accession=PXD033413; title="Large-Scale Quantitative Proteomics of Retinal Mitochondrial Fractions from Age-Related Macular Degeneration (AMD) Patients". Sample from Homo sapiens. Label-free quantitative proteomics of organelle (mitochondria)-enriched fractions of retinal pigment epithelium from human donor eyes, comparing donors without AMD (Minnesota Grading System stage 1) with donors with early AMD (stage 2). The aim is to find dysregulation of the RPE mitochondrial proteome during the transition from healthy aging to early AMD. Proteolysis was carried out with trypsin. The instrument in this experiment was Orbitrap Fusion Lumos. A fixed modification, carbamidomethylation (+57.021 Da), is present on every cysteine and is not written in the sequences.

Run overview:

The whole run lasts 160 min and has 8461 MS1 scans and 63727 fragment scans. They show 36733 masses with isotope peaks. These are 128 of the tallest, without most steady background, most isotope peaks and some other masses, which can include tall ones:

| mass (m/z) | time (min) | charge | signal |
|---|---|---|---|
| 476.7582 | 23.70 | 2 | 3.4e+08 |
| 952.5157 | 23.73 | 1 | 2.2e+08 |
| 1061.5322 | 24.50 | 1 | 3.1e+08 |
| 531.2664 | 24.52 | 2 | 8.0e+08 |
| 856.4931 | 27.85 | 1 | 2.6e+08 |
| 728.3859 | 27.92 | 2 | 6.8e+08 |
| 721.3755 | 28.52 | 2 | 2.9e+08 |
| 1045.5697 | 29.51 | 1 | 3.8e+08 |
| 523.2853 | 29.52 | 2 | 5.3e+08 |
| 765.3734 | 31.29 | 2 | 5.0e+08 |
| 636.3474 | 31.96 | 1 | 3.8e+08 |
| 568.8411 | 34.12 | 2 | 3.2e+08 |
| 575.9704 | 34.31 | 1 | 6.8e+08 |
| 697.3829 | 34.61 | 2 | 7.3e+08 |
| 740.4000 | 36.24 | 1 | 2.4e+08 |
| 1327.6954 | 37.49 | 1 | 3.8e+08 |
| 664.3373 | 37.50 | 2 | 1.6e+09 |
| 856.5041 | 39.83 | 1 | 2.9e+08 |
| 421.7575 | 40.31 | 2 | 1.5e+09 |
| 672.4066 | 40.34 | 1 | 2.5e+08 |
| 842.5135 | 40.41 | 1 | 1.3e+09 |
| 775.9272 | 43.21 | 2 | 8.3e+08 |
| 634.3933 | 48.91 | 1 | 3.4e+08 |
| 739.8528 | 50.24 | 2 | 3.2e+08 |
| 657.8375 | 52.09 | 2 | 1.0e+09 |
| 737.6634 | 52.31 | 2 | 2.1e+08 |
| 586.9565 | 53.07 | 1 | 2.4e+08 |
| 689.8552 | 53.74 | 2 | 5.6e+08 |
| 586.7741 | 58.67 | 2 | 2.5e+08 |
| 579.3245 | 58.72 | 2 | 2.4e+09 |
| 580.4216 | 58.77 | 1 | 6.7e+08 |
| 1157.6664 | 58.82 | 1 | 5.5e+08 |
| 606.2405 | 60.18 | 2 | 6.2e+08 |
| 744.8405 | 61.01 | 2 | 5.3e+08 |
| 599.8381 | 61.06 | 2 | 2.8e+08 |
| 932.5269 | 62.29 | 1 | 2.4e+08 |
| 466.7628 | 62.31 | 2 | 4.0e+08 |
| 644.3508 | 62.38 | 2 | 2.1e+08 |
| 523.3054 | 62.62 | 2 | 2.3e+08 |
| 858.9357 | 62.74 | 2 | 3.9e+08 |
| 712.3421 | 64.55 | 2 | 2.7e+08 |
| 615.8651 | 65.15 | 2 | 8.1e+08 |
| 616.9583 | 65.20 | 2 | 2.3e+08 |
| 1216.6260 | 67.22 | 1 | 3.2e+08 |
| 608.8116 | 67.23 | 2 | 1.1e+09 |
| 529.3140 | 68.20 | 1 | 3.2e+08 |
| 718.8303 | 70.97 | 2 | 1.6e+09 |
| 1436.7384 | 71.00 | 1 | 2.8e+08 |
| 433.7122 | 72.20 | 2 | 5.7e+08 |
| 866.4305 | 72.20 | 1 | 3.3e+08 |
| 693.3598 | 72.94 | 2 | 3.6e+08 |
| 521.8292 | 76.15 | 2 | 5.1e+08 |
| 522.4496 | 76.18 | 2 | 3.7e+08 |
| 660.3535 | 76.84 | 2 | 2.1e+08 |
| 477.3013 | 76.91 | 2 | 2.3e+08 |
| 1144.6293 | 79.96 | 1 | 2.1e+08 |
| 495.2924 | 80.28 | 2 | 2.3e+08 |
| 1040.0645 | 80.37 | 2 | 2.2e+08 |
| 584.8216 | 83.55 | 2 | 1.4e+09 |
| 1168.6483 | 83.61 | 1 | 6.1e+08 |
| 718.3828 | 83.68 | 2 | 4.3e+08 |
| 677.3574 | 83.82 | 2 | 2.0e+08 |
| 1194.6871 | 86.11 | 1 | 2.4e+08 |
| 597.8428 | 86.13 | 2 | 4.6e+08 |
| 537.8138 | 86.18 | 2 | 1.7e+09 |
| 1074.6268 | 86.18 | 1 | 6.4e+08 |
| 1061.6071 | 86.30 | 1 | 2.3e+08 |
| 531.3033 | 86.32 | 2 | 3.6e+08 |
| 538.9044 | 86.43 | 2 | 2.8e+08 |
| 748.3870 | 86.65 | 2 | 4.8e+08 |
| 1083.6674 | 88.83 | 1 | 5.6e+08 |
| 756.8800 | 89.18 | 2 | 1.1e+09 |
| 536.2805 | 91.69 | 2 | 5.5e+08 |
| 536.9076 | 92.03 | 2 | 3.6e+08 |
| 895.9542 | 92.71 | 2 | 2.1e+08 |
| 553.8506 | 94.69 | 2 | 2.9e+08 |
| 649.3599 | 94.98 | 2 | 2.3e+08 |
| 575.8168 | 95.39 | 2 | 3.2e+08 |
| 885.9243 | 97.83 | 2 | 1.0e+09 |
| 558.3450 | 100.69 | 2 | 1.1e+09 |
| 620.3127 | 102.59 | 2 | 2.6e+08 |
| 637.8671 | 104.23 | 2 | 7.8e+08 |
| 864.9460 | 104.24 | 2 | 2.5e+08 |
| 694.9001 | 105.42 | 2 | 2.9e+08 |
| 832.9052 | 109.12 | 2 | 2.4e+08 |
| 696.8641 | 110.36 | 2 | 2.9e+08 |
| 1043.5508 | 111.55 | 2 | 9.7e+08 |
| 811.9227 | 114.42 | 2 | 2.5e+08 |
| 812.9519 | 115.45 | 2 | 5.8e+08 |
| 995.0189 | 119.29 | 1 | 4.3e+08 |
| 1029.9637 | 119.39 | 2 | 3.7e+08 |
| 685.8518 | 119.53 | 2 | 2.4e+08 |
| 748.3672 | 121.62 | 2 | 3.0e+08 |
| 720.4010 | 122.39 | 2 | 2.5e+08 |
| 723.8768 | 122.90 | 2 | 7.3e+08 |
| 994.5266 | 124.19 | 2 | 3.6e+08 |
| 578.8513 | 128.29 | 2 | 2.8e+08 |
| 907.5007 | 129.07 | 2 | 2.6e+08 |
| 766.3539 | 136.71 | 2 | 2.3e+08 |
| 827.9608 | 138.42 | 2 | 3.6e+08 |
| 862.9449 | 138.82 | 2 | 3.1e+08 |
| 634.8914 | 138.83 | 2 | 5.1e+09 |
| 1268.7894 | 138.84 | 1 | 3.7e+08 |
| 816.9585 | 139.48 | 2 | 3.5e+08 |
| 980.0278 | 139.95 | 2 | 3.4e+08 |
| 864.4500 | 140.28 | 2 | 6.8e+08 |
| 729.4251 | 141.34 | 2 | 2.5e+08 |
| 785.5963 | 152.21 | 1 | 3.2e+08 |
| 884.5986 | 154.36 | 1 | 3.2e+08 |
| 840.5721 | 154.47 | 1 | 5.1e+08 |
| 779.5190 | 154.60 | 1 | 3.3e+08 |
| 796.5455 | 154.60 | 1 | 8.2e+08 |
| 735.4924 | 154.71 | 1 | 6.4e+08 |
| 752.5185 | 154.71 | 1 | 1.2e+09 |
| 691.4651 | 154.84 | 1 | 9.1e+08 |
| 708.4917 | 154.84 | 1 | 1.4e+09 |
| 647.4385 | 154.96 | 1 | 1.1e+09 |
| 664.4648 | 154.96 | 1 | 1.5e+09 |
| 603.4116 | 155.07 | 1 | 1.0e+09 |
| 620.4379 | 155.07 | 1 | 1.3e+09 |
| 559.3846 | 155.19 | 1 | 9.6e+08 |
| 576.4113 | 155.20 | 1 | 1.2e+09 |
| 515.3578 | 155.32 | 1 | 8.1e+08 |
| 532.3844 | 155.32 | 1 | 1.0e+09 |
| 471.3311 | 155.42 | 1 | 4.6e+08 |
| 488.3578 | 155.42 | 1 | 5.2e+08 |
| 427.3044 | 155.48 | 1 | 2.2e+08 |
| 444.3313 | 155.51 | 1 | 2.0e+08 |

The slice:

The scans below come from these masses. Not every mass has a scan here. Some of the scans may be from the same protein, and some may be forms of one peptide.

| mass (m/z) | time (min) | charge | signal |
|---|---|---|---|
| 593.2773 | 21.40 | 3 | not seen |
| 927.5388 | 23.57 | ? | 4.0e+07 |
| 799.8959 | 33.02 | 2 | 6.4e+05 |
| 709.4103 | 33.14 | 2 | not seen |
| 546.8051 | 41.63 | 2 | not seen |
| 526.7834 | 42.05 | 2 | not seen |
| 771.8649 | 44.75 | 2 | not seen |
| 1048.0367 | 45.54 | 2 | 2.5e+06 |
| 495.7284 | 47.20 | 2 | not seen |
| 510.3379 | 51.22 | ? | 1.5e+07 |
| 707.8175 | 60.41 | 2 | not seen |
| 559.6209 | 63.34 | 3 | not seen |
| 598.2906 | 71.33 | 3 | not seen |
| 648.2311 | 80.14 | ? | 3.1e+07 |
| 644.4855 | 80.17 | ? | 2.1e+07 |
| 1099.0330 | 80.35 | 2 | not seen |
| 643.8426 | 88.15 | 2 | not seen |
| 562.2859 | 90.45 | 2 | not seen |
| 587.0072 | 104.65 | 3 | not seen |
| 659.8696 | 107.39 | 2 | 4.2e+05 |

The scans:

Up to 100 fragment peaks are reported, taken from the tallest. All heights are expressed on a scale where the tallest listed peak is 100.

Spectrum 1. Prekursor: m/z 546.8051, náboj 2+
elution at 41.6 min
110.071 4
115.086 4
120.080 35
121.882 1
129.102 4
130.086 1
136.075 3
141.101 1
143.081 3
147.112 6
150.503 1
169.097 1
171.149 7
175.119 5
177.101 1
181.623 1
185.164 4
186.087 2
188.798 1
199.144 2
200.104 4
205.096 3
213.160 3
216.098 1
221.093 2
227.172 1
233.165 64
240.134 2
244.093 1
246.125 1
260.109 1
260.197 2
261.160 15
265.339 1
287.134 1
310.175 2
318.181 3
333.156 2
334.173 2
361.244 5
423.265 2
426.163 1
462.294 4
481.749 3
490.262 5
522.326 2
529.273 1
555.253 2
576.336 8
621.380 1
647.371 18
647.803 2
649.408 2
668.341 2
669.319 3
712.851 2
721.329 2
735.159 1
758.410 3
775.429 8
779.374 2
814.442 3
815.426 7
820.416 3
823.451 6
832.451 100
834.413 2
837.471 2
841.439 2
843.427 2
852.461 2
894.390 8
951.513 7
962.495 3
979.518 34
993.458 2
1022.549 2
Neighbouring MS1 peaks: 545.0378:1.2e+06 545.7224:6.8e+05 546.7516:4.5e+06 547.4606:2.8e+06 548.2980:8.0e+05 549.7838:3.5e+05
Peak identities:
ion	m/z
y1	147.112
y2	260.197
y3	361.244
y4	462.294
y5	576.336
y6	647.371
y7	775.429
y8	832.451
y9	979.518
y9^2+	490.262
b2	261.160
b3	318.181
y1-18	129.102
y1-17	130.086
y7-17	758.410
y8-18	814.442
y8-17	815.426
y9-17	962.495
y9-17^2+	481.749
a2	233.165
FG-28 internal	177.101
GQ internal	186.087
FG internal	205.096
NT internal	216.098
ANT internal	287.134
FGQ internal	333.156
immonium F	120.080
Peptide call: IFGQANTTLK, probability 99%
Probable second peptide in the scan: AAGASDVVLYK (2+), giving b2 143.081, b3 200.104, y2 310.175, y4 522.326, y7 823.451, y9 951.513, y10 1022.549

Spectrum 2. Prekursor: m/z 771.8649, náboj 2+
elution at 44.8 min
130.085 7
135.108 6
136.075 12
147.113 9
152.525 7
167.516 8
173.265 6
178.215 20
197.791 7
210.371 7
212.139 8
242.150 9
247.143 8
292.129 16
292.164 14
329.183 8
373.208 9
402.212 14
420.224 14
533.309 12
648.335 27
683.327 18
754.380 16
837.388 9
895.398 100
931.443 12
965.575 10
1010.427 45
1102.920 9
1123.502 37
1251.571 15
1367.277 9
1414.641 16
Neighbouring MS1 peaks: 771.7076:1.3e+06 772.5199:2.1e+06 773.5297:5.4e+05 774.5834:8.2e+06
Peak identities:
ion	m/z
y1	147.113
y6	683.327
y8	895.398
y9	1010.427
y10	1123.502
y11	1251.571
y12	1414.641
b2	292.164
b3	420.224
b4	533.309
b5	648.335
b8	931.443
y1-17	130.085
b3-18	402.212
QI internal	242.150
YQ internal	292.129
immonium Y	136.075
Peptide call: KYQIDPDACFSAK, probability 99%

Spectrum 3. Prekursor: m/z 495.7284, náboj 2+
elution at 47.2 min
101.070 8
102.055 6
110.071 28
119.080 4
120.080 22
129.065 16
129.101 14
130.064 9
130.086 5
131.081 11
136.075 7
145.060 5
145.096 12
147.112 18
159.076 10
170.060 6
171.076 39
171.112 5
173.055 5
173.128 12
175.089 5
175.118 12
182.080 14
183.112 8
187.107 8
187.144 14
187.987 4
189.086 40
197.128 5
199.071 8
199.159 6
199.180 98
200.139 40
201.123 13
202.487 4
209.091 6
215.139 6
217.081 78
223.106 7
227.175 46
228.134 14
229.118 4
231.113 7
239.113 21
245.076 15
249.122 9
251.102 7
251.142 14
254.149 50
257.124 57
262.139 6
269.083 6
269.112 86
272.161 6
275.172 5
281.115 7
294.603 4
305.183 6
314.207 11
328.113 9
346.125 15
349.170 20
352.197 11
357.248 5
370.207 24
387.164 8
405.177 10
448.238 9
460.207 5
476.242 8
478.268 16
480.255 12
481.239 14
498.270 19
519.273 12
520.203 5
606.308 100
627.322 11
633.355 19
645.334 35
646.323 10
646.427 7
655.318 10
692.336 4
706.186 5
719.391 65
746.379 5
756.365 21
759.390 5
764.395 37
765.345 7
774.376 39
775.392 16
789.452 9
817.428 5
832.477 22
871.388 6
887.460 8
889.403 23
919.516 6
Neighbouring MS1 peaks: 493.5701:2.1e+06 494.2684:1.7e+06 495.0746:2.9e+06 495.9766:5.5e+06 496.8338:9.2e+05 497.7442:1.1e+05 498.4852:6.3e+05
Peak identities:
ion	m/z
y2	257.124
y3	370.207
y4	498.270
y5	645.334
y6	774.376
y7	889.403
b2	217.081
b3	346.125
b7	871.388
y1-18	102.055
y2-18	239.113
y3-18	352.197
y4-18	480.255
y4-17	481.239
y5-18	627.322
y6-18	756.365
b2-18	199.071
b3-18	328.113
a2	189.086
EFQ-18 internal	387.164
EFQ internal	405.177
DEFQ internal	520.203
immonium Q	101.070
immonium H	110.071
immonium F	120.080
Peptide call: TDEFQLHT, probability 99%

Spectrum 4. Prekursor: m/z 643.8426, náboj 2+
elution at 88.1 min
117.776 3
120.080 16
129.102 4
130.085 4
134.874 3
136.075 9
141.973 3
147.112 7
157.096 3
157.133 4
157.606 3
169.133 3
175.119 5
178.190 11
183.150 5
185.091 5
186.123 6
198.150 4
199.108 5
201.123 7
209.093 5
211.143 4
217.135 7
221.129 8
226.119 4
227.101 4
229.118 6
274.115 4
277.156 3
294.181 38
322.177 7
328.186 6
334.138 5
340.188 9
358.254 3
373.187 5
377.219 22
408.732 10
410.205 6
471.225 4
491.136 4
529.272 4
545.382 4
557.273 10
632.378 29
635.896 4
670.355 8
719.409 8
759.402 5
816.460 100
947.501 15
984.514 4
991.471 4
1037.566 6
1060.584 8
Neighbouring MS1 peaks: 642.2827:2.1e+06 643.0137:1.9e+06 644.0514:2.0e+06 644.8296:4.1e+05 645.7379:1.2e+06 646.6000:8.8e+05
Peak identities:
ion	m/z
y1	147.112
y5	632.378
y6	719.409
y7	816.460
y7^2+	408.732
y8	947.501
y9	1060.584
b2	227.101
b3	340.188
b4	471.225
y1-18	129.102
y1-17	130.085
b2-18	209.093
b3-18	322.177
a2	199.108
PS-28 internal	157.096
PL-28 internal	183.150
PS internal	185.091
PL internal	211.143
PQ internal	226.119
PQF internal	373.187
PSPQ internal	410.205
PSPQF internal	557.273
PSPQFI internal	670.355
immonium F	120.080
Peptide call: EPLMPSPQFIK, probability 98%

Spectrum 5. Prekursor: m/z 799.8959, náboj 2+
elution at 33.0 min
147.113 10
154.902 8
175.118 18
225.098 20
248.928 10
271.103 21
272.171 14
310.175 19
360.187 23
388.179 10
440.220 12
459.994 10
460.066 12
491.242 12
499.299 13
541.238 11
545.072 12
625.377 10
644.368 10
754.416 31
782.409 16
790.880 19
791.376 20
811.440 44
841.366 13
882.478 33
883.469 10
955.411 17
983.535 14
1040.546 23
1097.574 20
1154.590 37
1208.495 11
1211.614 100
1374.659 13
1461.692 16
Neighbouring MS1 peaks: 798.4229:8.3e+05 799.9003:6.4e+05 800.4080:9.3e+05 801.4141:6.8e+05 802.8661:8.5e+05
Peak identities:
ion	m/z
y1	175.118
y2	272.171
y5	499.299
y8	754.416
y9	811.440
y10	882.478
y11	983.535
y12	1040.546
y13	1097.574
y14	1154.590
y15	1211.614
b5	388.179
b4-18	271.103
b8-18	541.238
a5	360.187
p-17^2+	791.376
Peptide call: SGSGVGGGGTAGPGTGGLPR, probability 99%

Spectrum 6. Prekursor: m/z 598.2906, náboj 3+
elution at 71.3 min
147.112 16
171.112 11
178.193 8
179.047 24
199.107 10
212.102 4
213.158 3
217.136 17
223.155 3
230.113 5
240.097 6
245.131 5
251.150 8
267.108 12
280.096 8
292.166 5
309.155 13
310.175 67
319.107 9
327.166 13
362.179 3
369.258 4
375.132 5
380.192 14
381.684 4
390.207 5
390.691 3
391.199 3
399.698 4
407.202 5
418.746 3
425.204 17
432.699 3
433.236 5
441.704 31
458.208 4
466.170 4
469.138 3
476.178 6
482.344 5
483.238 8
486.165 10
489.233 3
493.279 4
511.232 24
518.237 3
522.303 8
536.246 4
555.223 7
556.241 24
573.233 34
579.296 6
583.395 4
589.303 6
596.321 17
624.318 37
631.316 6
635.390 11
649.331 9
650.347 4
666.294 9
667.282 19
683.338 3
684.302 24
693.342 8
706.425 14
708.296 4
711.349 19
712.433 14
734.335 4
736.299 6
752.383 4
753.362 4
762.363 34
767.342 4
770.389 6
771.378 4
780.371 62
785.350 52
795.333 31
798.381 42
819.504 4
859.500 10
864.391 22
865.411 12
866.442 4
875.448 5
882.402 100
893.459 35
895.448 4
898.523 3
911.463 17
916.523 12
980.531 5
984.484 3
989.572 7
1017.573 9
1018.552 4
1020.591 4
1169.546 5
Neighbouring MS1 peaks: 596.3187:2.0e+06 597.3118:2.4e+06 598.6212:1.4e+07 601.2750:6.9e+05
Peak identities:
ion	m/z
y1	147.112
y2	310.175
y3	425.204
y4	556.241
y5	684.302
y6	785.350
y7	882.402
y7^2+	441.704
y10	1169.546
b2	245.131
b4	511.232
b5	624.318
b6	711.349
b7	798.381
b7^2+	399.698
b8	911.463
y2-18	292.166
y5-18	666.294
y5-17	667.282
y6-18	767.342
y7-18	864.391
y7-18^2+	432.699
b6-18	693.342
b7-18	780.371
b7-18^2+	390.691
b8-18	893.459
a2	217.136
a4	483.238
a5	596.321
a7	770.389
PT-28 internal	171.112
PT internal	199.107
TQ-18 internal	212.102
HL-28 internal	223.155
TQ internal	230.113
HL internal	251.150
EH internal	267.108
PTQ-18 internal	309.155
PTQ internal	327.166
LEH-18 internal	362.179
QMD internal	375.132
LEH internal	380.192
PTQM internal	458.208
TQMD internal	476.178
LEHL internal	493.279
PTQMD internal	573.233
PTQMDY internal	736.299
Peptide call: MLEHLSSLPTQMDYK, probability 99%

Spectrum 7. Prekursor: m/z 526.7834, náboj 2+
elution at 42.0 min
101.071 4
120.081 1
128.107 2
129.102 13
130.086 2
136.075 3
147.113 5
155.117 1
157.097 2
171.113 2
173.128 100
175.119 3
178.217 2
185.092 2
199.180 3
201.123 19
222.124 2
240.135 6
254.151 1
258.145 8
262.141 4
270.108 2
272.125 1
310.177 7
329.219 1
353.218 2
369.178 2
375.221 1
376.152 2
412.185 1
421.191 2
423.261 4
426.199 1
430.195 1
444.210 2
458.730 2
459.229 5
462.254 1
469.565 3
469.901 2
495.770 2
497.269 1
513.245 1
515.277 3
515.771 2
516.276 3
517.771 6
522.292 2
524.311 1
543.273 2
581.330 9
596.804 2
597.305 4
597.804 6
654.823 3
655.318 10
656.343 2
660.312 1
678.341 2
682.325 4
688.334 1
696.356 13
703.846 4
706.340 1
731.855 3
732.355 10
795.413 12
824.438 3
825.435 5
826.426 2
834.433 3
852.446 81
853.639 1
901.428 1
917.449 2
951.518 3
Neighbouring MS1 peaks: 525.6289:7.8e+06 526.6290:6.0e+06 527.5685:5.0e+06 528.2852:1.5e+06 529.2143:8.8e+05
Peak identities:
ion	m/z
y1	147.113
y2	262.141
y3	375.221
y4	522.292
y7	852.446
b2	201.123
b3	329.219
b6	678.341
y1-18	129.102
y1-17	130.086
y6-18	706.340
y7-18	834.433
a2	173.128
immonium F	120.081
Peptide call: SIKSDFIDK, probability 99%

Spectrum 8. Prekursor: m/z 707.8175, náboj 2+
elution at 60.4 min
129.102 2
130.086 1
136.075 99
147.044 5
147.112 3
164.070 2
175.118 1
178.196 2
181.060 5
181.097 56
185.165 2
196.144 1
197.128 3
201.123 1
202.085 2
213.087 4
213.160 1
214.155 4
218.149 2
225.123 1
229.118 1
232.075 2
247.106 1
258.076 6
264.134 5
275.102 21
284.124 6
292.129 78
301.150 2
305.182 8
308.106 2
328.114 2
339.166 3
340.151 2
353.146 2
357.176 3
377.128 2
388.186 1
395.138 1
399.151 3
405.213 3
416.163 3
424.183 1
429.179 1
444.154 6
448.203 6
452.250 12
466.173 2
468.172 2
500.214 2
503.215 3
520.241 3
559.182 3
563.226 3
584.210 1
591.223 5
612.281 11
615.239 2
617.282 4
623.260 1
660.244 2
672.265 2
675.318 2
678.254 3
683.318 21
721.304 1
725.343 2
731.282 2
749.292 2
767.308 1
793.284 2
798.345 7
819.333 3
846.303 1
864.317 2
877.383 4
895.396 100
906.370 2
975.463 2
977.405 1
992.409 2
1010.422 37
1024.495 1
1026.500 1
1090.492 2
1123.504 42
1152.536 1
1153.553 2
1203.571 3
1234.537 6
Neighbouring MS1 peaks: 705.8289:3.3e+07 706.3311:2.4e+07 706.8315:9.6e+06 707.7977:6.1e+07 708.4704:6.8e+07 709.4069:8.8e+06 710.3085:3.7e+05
Compared with scan 2, the neutral mass is about 128.09 Da lighter. Recurring here: scan 2's y1, y6, y8, y9 and y10. Moved by the same mass: scan 2's b3 to 292.129 (b2 here), b4 to 405.213 (b3 here), b5 to 520.241 (b4 here).
Peak identities:
ion	m/z
y1	147.112
y2	218.149
y3	305.182
y4	452.250
y5	612.281
y6	683.318
y7	798.345
y8	895.396
y8^2+	448.203
y9	1010.422
y10	1123.504
b2	292.129
b3	405.213
b4	520.241
y1-18	129.102
y1-17	130.086
y2-17	201.123
y8-18	877.383
y9-18	992.409
y11-17	1234.537
b2-17	275.102
b3-17	388.186
b4-17	503.215
a2	264.134
DP internal	213.087
ID internal	229.118
AC internal	232.075
PDA internal	284.124
CF internal	308.106
DPD internal	328.114
QID internal	357.176
CFS-18 internal	377.128
CFS internal	395.138
DPDA internal	399.151
PDAC internal	444.154
ACFS internal	466.173
PDACF internal	591.223
PDACFS internal	678.254
immonium Y	136.075
Peptide call: YQIDPDACFSAK, probability 99%
Probable second peptide in the scan: IVLDNSVFSEHR (2+), giving y1 175.118, b2 213.160, y5 675.318, y8 975.463, y9 1090.492, y10 1203.571

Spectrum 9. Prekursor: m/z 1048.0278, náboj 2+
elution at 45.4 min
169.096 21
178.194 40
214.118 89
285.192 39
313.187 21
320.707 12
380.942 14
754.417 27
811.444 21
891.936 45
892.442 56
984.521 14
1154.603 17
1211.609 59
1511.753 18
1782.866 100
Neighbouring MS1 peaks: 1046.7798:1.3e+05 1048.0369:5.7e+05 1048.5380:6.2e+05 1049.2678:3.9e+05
Compared with scan 5, this peptide measures about 496.26 Da heavier. The peaks in common include that scan's y8, y9, y14 and y15.
Peak identities:
ion	m/z
y8	754.417
y9	811.444
y14	1154.603
y15	1211.609
y19	1511.753
y22	1782.866
y22^2+	891.936
b3	214.118
b4	313.187
a4	285.192
y22^2+ iso1	892.442
Peptide call: AAAVPSSGSGVGGGGTAGPGTGGLPR, probability 90%

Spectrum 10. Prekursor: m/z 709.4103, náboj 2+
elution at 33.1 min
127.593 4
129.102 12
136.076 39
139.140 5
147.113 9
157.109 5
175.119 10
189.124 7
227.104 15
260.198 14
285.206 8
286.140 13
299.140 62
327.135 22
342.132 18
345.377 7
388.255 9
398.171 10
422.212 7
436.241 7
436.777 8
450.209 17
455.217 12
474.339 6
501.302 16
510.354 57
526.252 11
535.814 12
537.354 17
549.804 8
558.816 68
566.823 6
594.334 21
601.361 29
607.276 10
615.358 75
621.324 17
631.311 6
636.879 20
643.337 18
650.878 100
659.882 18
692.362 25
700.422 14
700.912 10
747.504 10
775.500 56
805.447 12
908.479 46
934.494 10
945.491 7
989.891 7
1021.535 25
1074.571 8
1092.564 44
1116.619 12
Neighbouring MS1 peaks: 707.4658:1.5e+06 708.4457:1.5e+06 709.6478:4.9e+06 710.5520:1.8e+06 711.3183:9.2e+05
Peak identities:
ion	m/z
y2	189.124
y6	643.337
y9	908.479
b2	285.206
b4	510.354
b7	775.500
b7^2+	388.255
b8^2+	436.777
b9^2+	501.302
b10	1116.619
b10^2+	558.816
b11^2+	615.358
b12^2+	650.878
b10-18^2+	549.804
a7	747.504
p-17^2+	700.912
PE internal	227.104
PED internal	342.132
PEDL internal	455.217
PEDLA internal	526.252
PPAPED internal	607.276
Peptide call: RKPKPPAPEDLAV, probability 99%

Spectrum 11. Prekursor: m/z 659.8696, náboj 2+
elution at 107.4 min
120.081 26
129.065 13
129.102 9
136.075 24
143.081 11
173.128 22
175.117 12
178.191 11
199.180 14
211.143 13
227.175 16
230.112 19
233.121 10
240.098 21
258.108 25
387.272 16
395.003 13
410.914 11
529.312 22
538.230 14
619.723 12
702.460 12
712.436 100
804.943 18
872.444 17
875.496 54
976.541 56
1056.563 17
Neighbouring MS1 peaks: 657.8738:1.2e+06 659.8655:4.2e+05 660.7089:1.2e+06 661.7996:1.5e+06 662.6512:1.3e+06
Peak identities:
ion	m/z
y1	175.117
y3	387.272
y6	712.436
y7	875.496
y8	976.541
b2	143.081
b3	230.112
PL internal	211.143
immonium Y	136.075
Peptide call: AASLTYPLDLVR, probability 99%

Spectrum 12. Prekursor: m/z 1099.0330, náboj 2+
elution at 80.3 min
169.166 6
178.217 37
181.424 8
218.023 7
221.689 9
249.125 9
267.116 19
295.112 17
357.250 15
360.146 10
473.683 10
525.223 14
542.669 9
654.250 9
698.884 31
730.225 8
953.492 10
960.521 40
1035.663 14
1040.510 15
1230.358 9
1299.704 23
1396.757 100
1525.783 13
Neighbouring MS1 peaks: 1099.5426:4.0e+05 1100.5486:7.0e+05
Peak identities:
ion	m/z
y3	357.250
y9	960.521
y12	1299.704
y13	1396.757
y13^2+	698.884
y14	1525.783
b2	295.112
b4-18	525.223
b5-18	654.250
a2	267.116
FT internal	249.125
Peptide call: MYFTEEPPELPANSPHPLK, probability 90%

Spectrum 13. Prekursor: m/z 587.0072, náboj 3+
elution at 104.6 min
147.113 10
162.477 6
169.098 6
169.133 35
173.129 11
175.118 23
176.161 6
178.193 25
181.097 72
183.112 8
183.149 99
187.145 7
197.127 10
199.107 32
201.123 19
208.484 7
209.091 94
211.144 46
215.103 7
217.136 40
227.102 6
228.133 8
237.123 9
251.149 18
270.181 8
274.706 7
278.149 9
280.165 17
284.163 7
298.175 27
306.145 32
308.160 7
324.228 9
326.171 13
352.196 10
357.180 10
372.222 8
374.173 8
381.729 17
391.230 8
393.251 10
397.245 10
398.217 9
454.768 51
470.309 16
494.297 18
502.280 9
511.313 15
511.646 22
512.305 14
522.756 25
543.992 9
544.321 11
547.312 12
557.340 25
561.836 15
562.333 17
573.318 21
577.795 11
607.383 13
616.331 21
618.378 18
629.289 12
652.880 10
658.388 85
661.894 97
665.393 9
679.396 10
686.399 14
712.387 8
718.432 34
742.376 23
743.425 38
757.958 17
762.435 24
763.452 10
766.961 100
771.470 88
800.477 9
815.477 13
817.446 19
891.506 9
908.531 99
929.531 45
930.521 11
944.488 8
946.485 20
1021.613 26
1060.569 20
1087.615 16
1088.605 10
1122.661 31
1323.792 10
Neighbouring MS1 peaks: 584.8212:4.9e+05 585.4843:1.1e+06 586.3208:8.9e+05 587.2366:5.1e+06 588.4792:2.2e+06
Peak identities:
ion	m/z
y1	175.118
y4	470.309
y5	557.340
y6	658.388
y7	771.470
y8	908.531
y8^2+	454.768
y9	1021.613
y9^2+	511.313
y10	1122.661
y10^2+	561.836
y11^2+	618.378
y12^2+	661.894
y13^2+	718.432
y14^2+	766.961
y14^3+	511.646
y15^2+	815.477
y15^3+	543.992
b2	227.102
b14^2+	743.425
y8-17	891.506
y12-18^2+	652.880
y14-18^2+	757.958
b2-18	209.091
b3-18	306.145
a2	199.107
PV-28 internal	169.133
LS-28 internal	173.129
LS-18 internal	183.112
PL-28 internal	183.149
PV internal	197.127
LS internal	201.123
PL internal	211.144
IH internal	251.149
PLS-18 internal	280.165
PLS internal	298.175
TIH internal	352.196
PLSLT internal	512.305
y15^3+ iso1	544.321
y10^2+ iso1	562.333
Peptide call: EPPLSLTIHLTSPVVR, probability 99%

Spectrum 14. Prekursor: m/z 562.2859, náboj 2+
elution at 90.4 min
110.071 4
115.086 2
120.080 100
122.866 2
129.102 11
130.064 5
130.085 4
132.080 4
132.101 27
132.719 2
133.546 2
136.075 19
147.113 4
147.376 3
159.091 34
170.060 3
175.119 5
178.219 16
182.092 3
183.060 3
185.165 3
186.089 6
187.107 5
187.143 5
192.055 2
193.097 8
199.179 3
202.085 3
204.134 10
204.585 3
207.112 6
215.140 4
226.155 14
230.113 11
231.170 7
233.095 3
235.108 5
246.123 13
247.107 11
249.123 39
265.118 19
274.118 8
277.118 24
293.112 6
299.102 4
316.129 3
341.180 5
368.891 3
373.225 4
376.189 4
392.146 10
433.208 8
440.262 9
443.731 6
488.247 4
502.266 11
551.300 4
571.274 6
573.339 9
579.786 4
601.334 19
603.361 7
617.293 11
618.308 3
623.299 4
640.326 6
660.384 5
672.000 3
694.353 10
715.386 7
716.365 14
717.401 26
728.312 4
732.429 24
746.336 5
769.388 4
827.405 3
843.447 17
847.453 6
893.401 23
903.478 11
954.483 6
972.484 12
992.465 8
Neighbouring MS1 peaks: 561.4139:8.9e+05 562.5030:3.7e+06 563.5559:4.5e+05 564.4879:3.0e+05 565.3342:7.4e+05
Peak identities:
ion	m/z
y1	132.101
y2	231.170
y6	732.429
y7	847.453
b2	277.118
b3	392.146
b5	617.293
b7	893.401
b8	992.465
a2	249.123
DPK internal	341.180
PKF internal	373.225
FEV internal	376.189
DPKF internal	488.247
PKFE internal	502.266
PKFEV internal	601.334
immonium F	120.080
Peptide call: FEDPKFEVI, probability 95%

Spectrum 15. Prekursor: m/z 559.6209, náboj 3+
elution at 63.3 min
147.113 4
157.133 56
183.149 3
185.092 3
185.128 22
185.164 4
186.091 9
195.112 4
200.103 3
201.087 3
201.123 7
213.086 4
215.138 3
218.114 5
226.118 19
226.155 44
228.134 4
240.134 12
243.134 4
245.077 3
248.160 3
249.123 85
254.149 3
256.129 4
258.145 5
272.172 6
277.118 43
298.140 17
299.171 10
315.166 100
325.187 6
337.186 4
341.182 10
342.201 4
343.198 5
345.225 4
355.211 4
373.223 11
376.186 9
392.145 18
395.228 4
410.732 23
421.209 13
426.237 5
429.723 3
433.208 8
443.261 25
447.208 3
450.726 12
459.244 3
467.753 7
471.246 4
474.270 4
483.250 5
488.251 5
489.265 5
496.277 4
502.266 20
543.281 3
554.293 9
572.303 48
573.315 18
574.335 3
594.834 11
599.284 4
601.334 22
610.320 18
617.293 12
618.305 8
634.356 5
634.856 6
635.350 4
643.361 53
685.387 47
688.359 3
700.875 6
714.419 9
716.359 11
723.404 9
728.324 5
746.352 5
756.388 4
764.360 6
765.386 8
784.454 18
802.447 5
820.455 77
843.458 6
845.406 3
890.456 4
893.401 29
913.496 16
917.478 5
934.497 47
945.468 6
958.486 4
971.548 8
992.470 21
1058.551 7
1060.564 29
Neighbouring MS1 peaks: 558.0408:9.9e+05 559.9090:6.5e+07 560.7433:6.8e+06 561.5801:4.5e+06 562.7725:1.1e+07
Relative to scan 14, this peptide measures about 553.28 Da heavier. Recurring here: that scan's b2, b3, b5, b7 and b8. Shifted by that mass: that scan's y1 to 685.387 (y6 here), y2 to 784.454 (y7 here).
Peak identities:
ion	m/z
y2	218.114
y3	315.166
y4	443.261
y5	572.303
y6	685.387
y6^2+	343.198
y7	784.454
y8	913.496
y9	1060.564
y10^2+	594.834
y11^2+	643.361
y12^2+	700.875
b2	277.118
b3	392.145
b5	617.293
b6	764.360
b7	893.401
b7^2+	447.208
b8	992.470
y2-18	200.103
y2-17	201.087
y3-17	298.140
y4-17	426.237
y5-18	554.293
y11-18^2+	634.356
y13-18^2+	756.388
b5-18	599.284
b6-18	746.352
a2	249.123
DP-28 internal	185.092
DP internal	213.086
IE-28 internal	215.138
PQ internal	226.118
PK internal	226.155
EK-18 internal	240.134
IE internal	243.134
ED internal	245.077
EK internal	258.145
DPK internal	341.182
EVI internal	342.201
PKF internal	373.223
FEV internal	376.186
EVIE internal	471.246
DPKF internal	488.251
PKFE internal	502.266
PKFEV internal	601.334
PKFEVI internal	714.419
y11-18^2+ iso1	634.856
Peptide call: FEDPKFEVIEKPQA, probability 99%

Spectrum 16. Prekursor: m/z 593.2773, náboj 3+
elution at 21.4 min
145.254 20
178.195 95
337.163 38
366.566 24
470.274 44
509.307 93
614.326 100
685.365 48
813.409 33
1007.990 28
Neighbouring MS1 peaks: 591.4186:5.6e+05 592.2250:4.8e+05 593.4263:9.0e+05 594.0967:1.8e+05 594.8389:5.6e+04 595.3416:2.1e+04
Peak identities:
ion	m/z
y4	470.274
y6	614.326
y7	685.365
b4	337.163
Peptide call: HAAGPGQDSGSQAGSPPTR, probability 90%

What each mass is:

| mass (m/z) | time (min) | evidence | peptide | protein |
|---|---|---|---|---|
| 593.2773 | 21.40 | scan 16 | HAAGPGQDSGSQAGSPPTR | CCDC51 |
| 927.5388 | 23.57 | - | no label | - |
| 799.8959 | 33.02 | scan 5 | SGSGVGGGGTAGPGTGGLPR | TOMM70 |
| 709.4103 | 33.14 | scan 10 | RKPKPPAPEDLAV | ACSL1 |
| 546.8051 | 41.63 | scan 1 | IFGQANTTLK | ACSL1 |
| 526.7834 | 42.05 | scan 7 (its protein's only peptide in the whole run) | SIKSDFIDK | ABCB5 (rests on one peptide) |
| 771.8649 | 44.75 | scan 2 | KYQIDPDACFSAK | VDAC1 |
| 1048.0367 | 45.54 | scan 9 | AAAVPSSGSGVGGGGTAGPGTGGLPR | TOMM70 |
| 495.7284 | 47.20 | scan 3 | TDEFQLHT | VDAC1 |
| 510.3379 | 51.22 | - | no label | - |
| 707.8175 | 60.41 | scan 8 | YQIDPDACFSAK | VDAC1 |
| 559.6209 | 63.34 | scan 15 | FEDPKFEVIEKPQA | ATP5PF |
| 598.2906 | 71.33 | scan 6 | MLEHLSSLPTQMDYK | SPCS1 |
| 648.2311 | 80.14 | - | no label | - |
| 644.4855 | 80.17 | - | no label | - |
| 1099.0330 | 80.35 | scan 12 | MYFTEEPPELPANSPHPLK | CLCN4 |
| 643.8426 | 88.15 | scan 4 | EPLMPSPQFIK | TOMM70 |
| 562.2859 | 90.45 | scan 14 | FEDPKFEVI | ATP5PF |
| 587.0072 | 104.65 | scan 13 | EPPLSLTIHLTSPVVR | ILF3 |
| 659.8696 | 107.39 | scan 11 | AASLTYPLDLVR | SLC25A42 |

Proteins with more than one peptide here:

- Scans 1 and 10: 2 peptides of Long-chain-fatty-acid--CoA ligase 1 (ACSL1, P33121). These scans cover residues 260-272 and 377-386 of its 698 residues.
- Scans 2, 3 and 8: 3 peptides of Non-selective voltage-gated ion channel VDAC1 (VDAC1, P21796). These scans cover residues 175-182 and 224-236 of its 283 residues.
- Scans 4, 5 and 9: 3 peptides of Mitochondrial import receptor subunit TOM70 (TOMM70, O94826). These scans cover residues 13-38 and 248-258 of its 608 residues.
- Scans 14 and 15: 2 peptides of ATP synthase peripheral stalk subunit F6, mitochondrial (ATP5PF, P18859). These scans cover residues 95-108 of its 108 residues.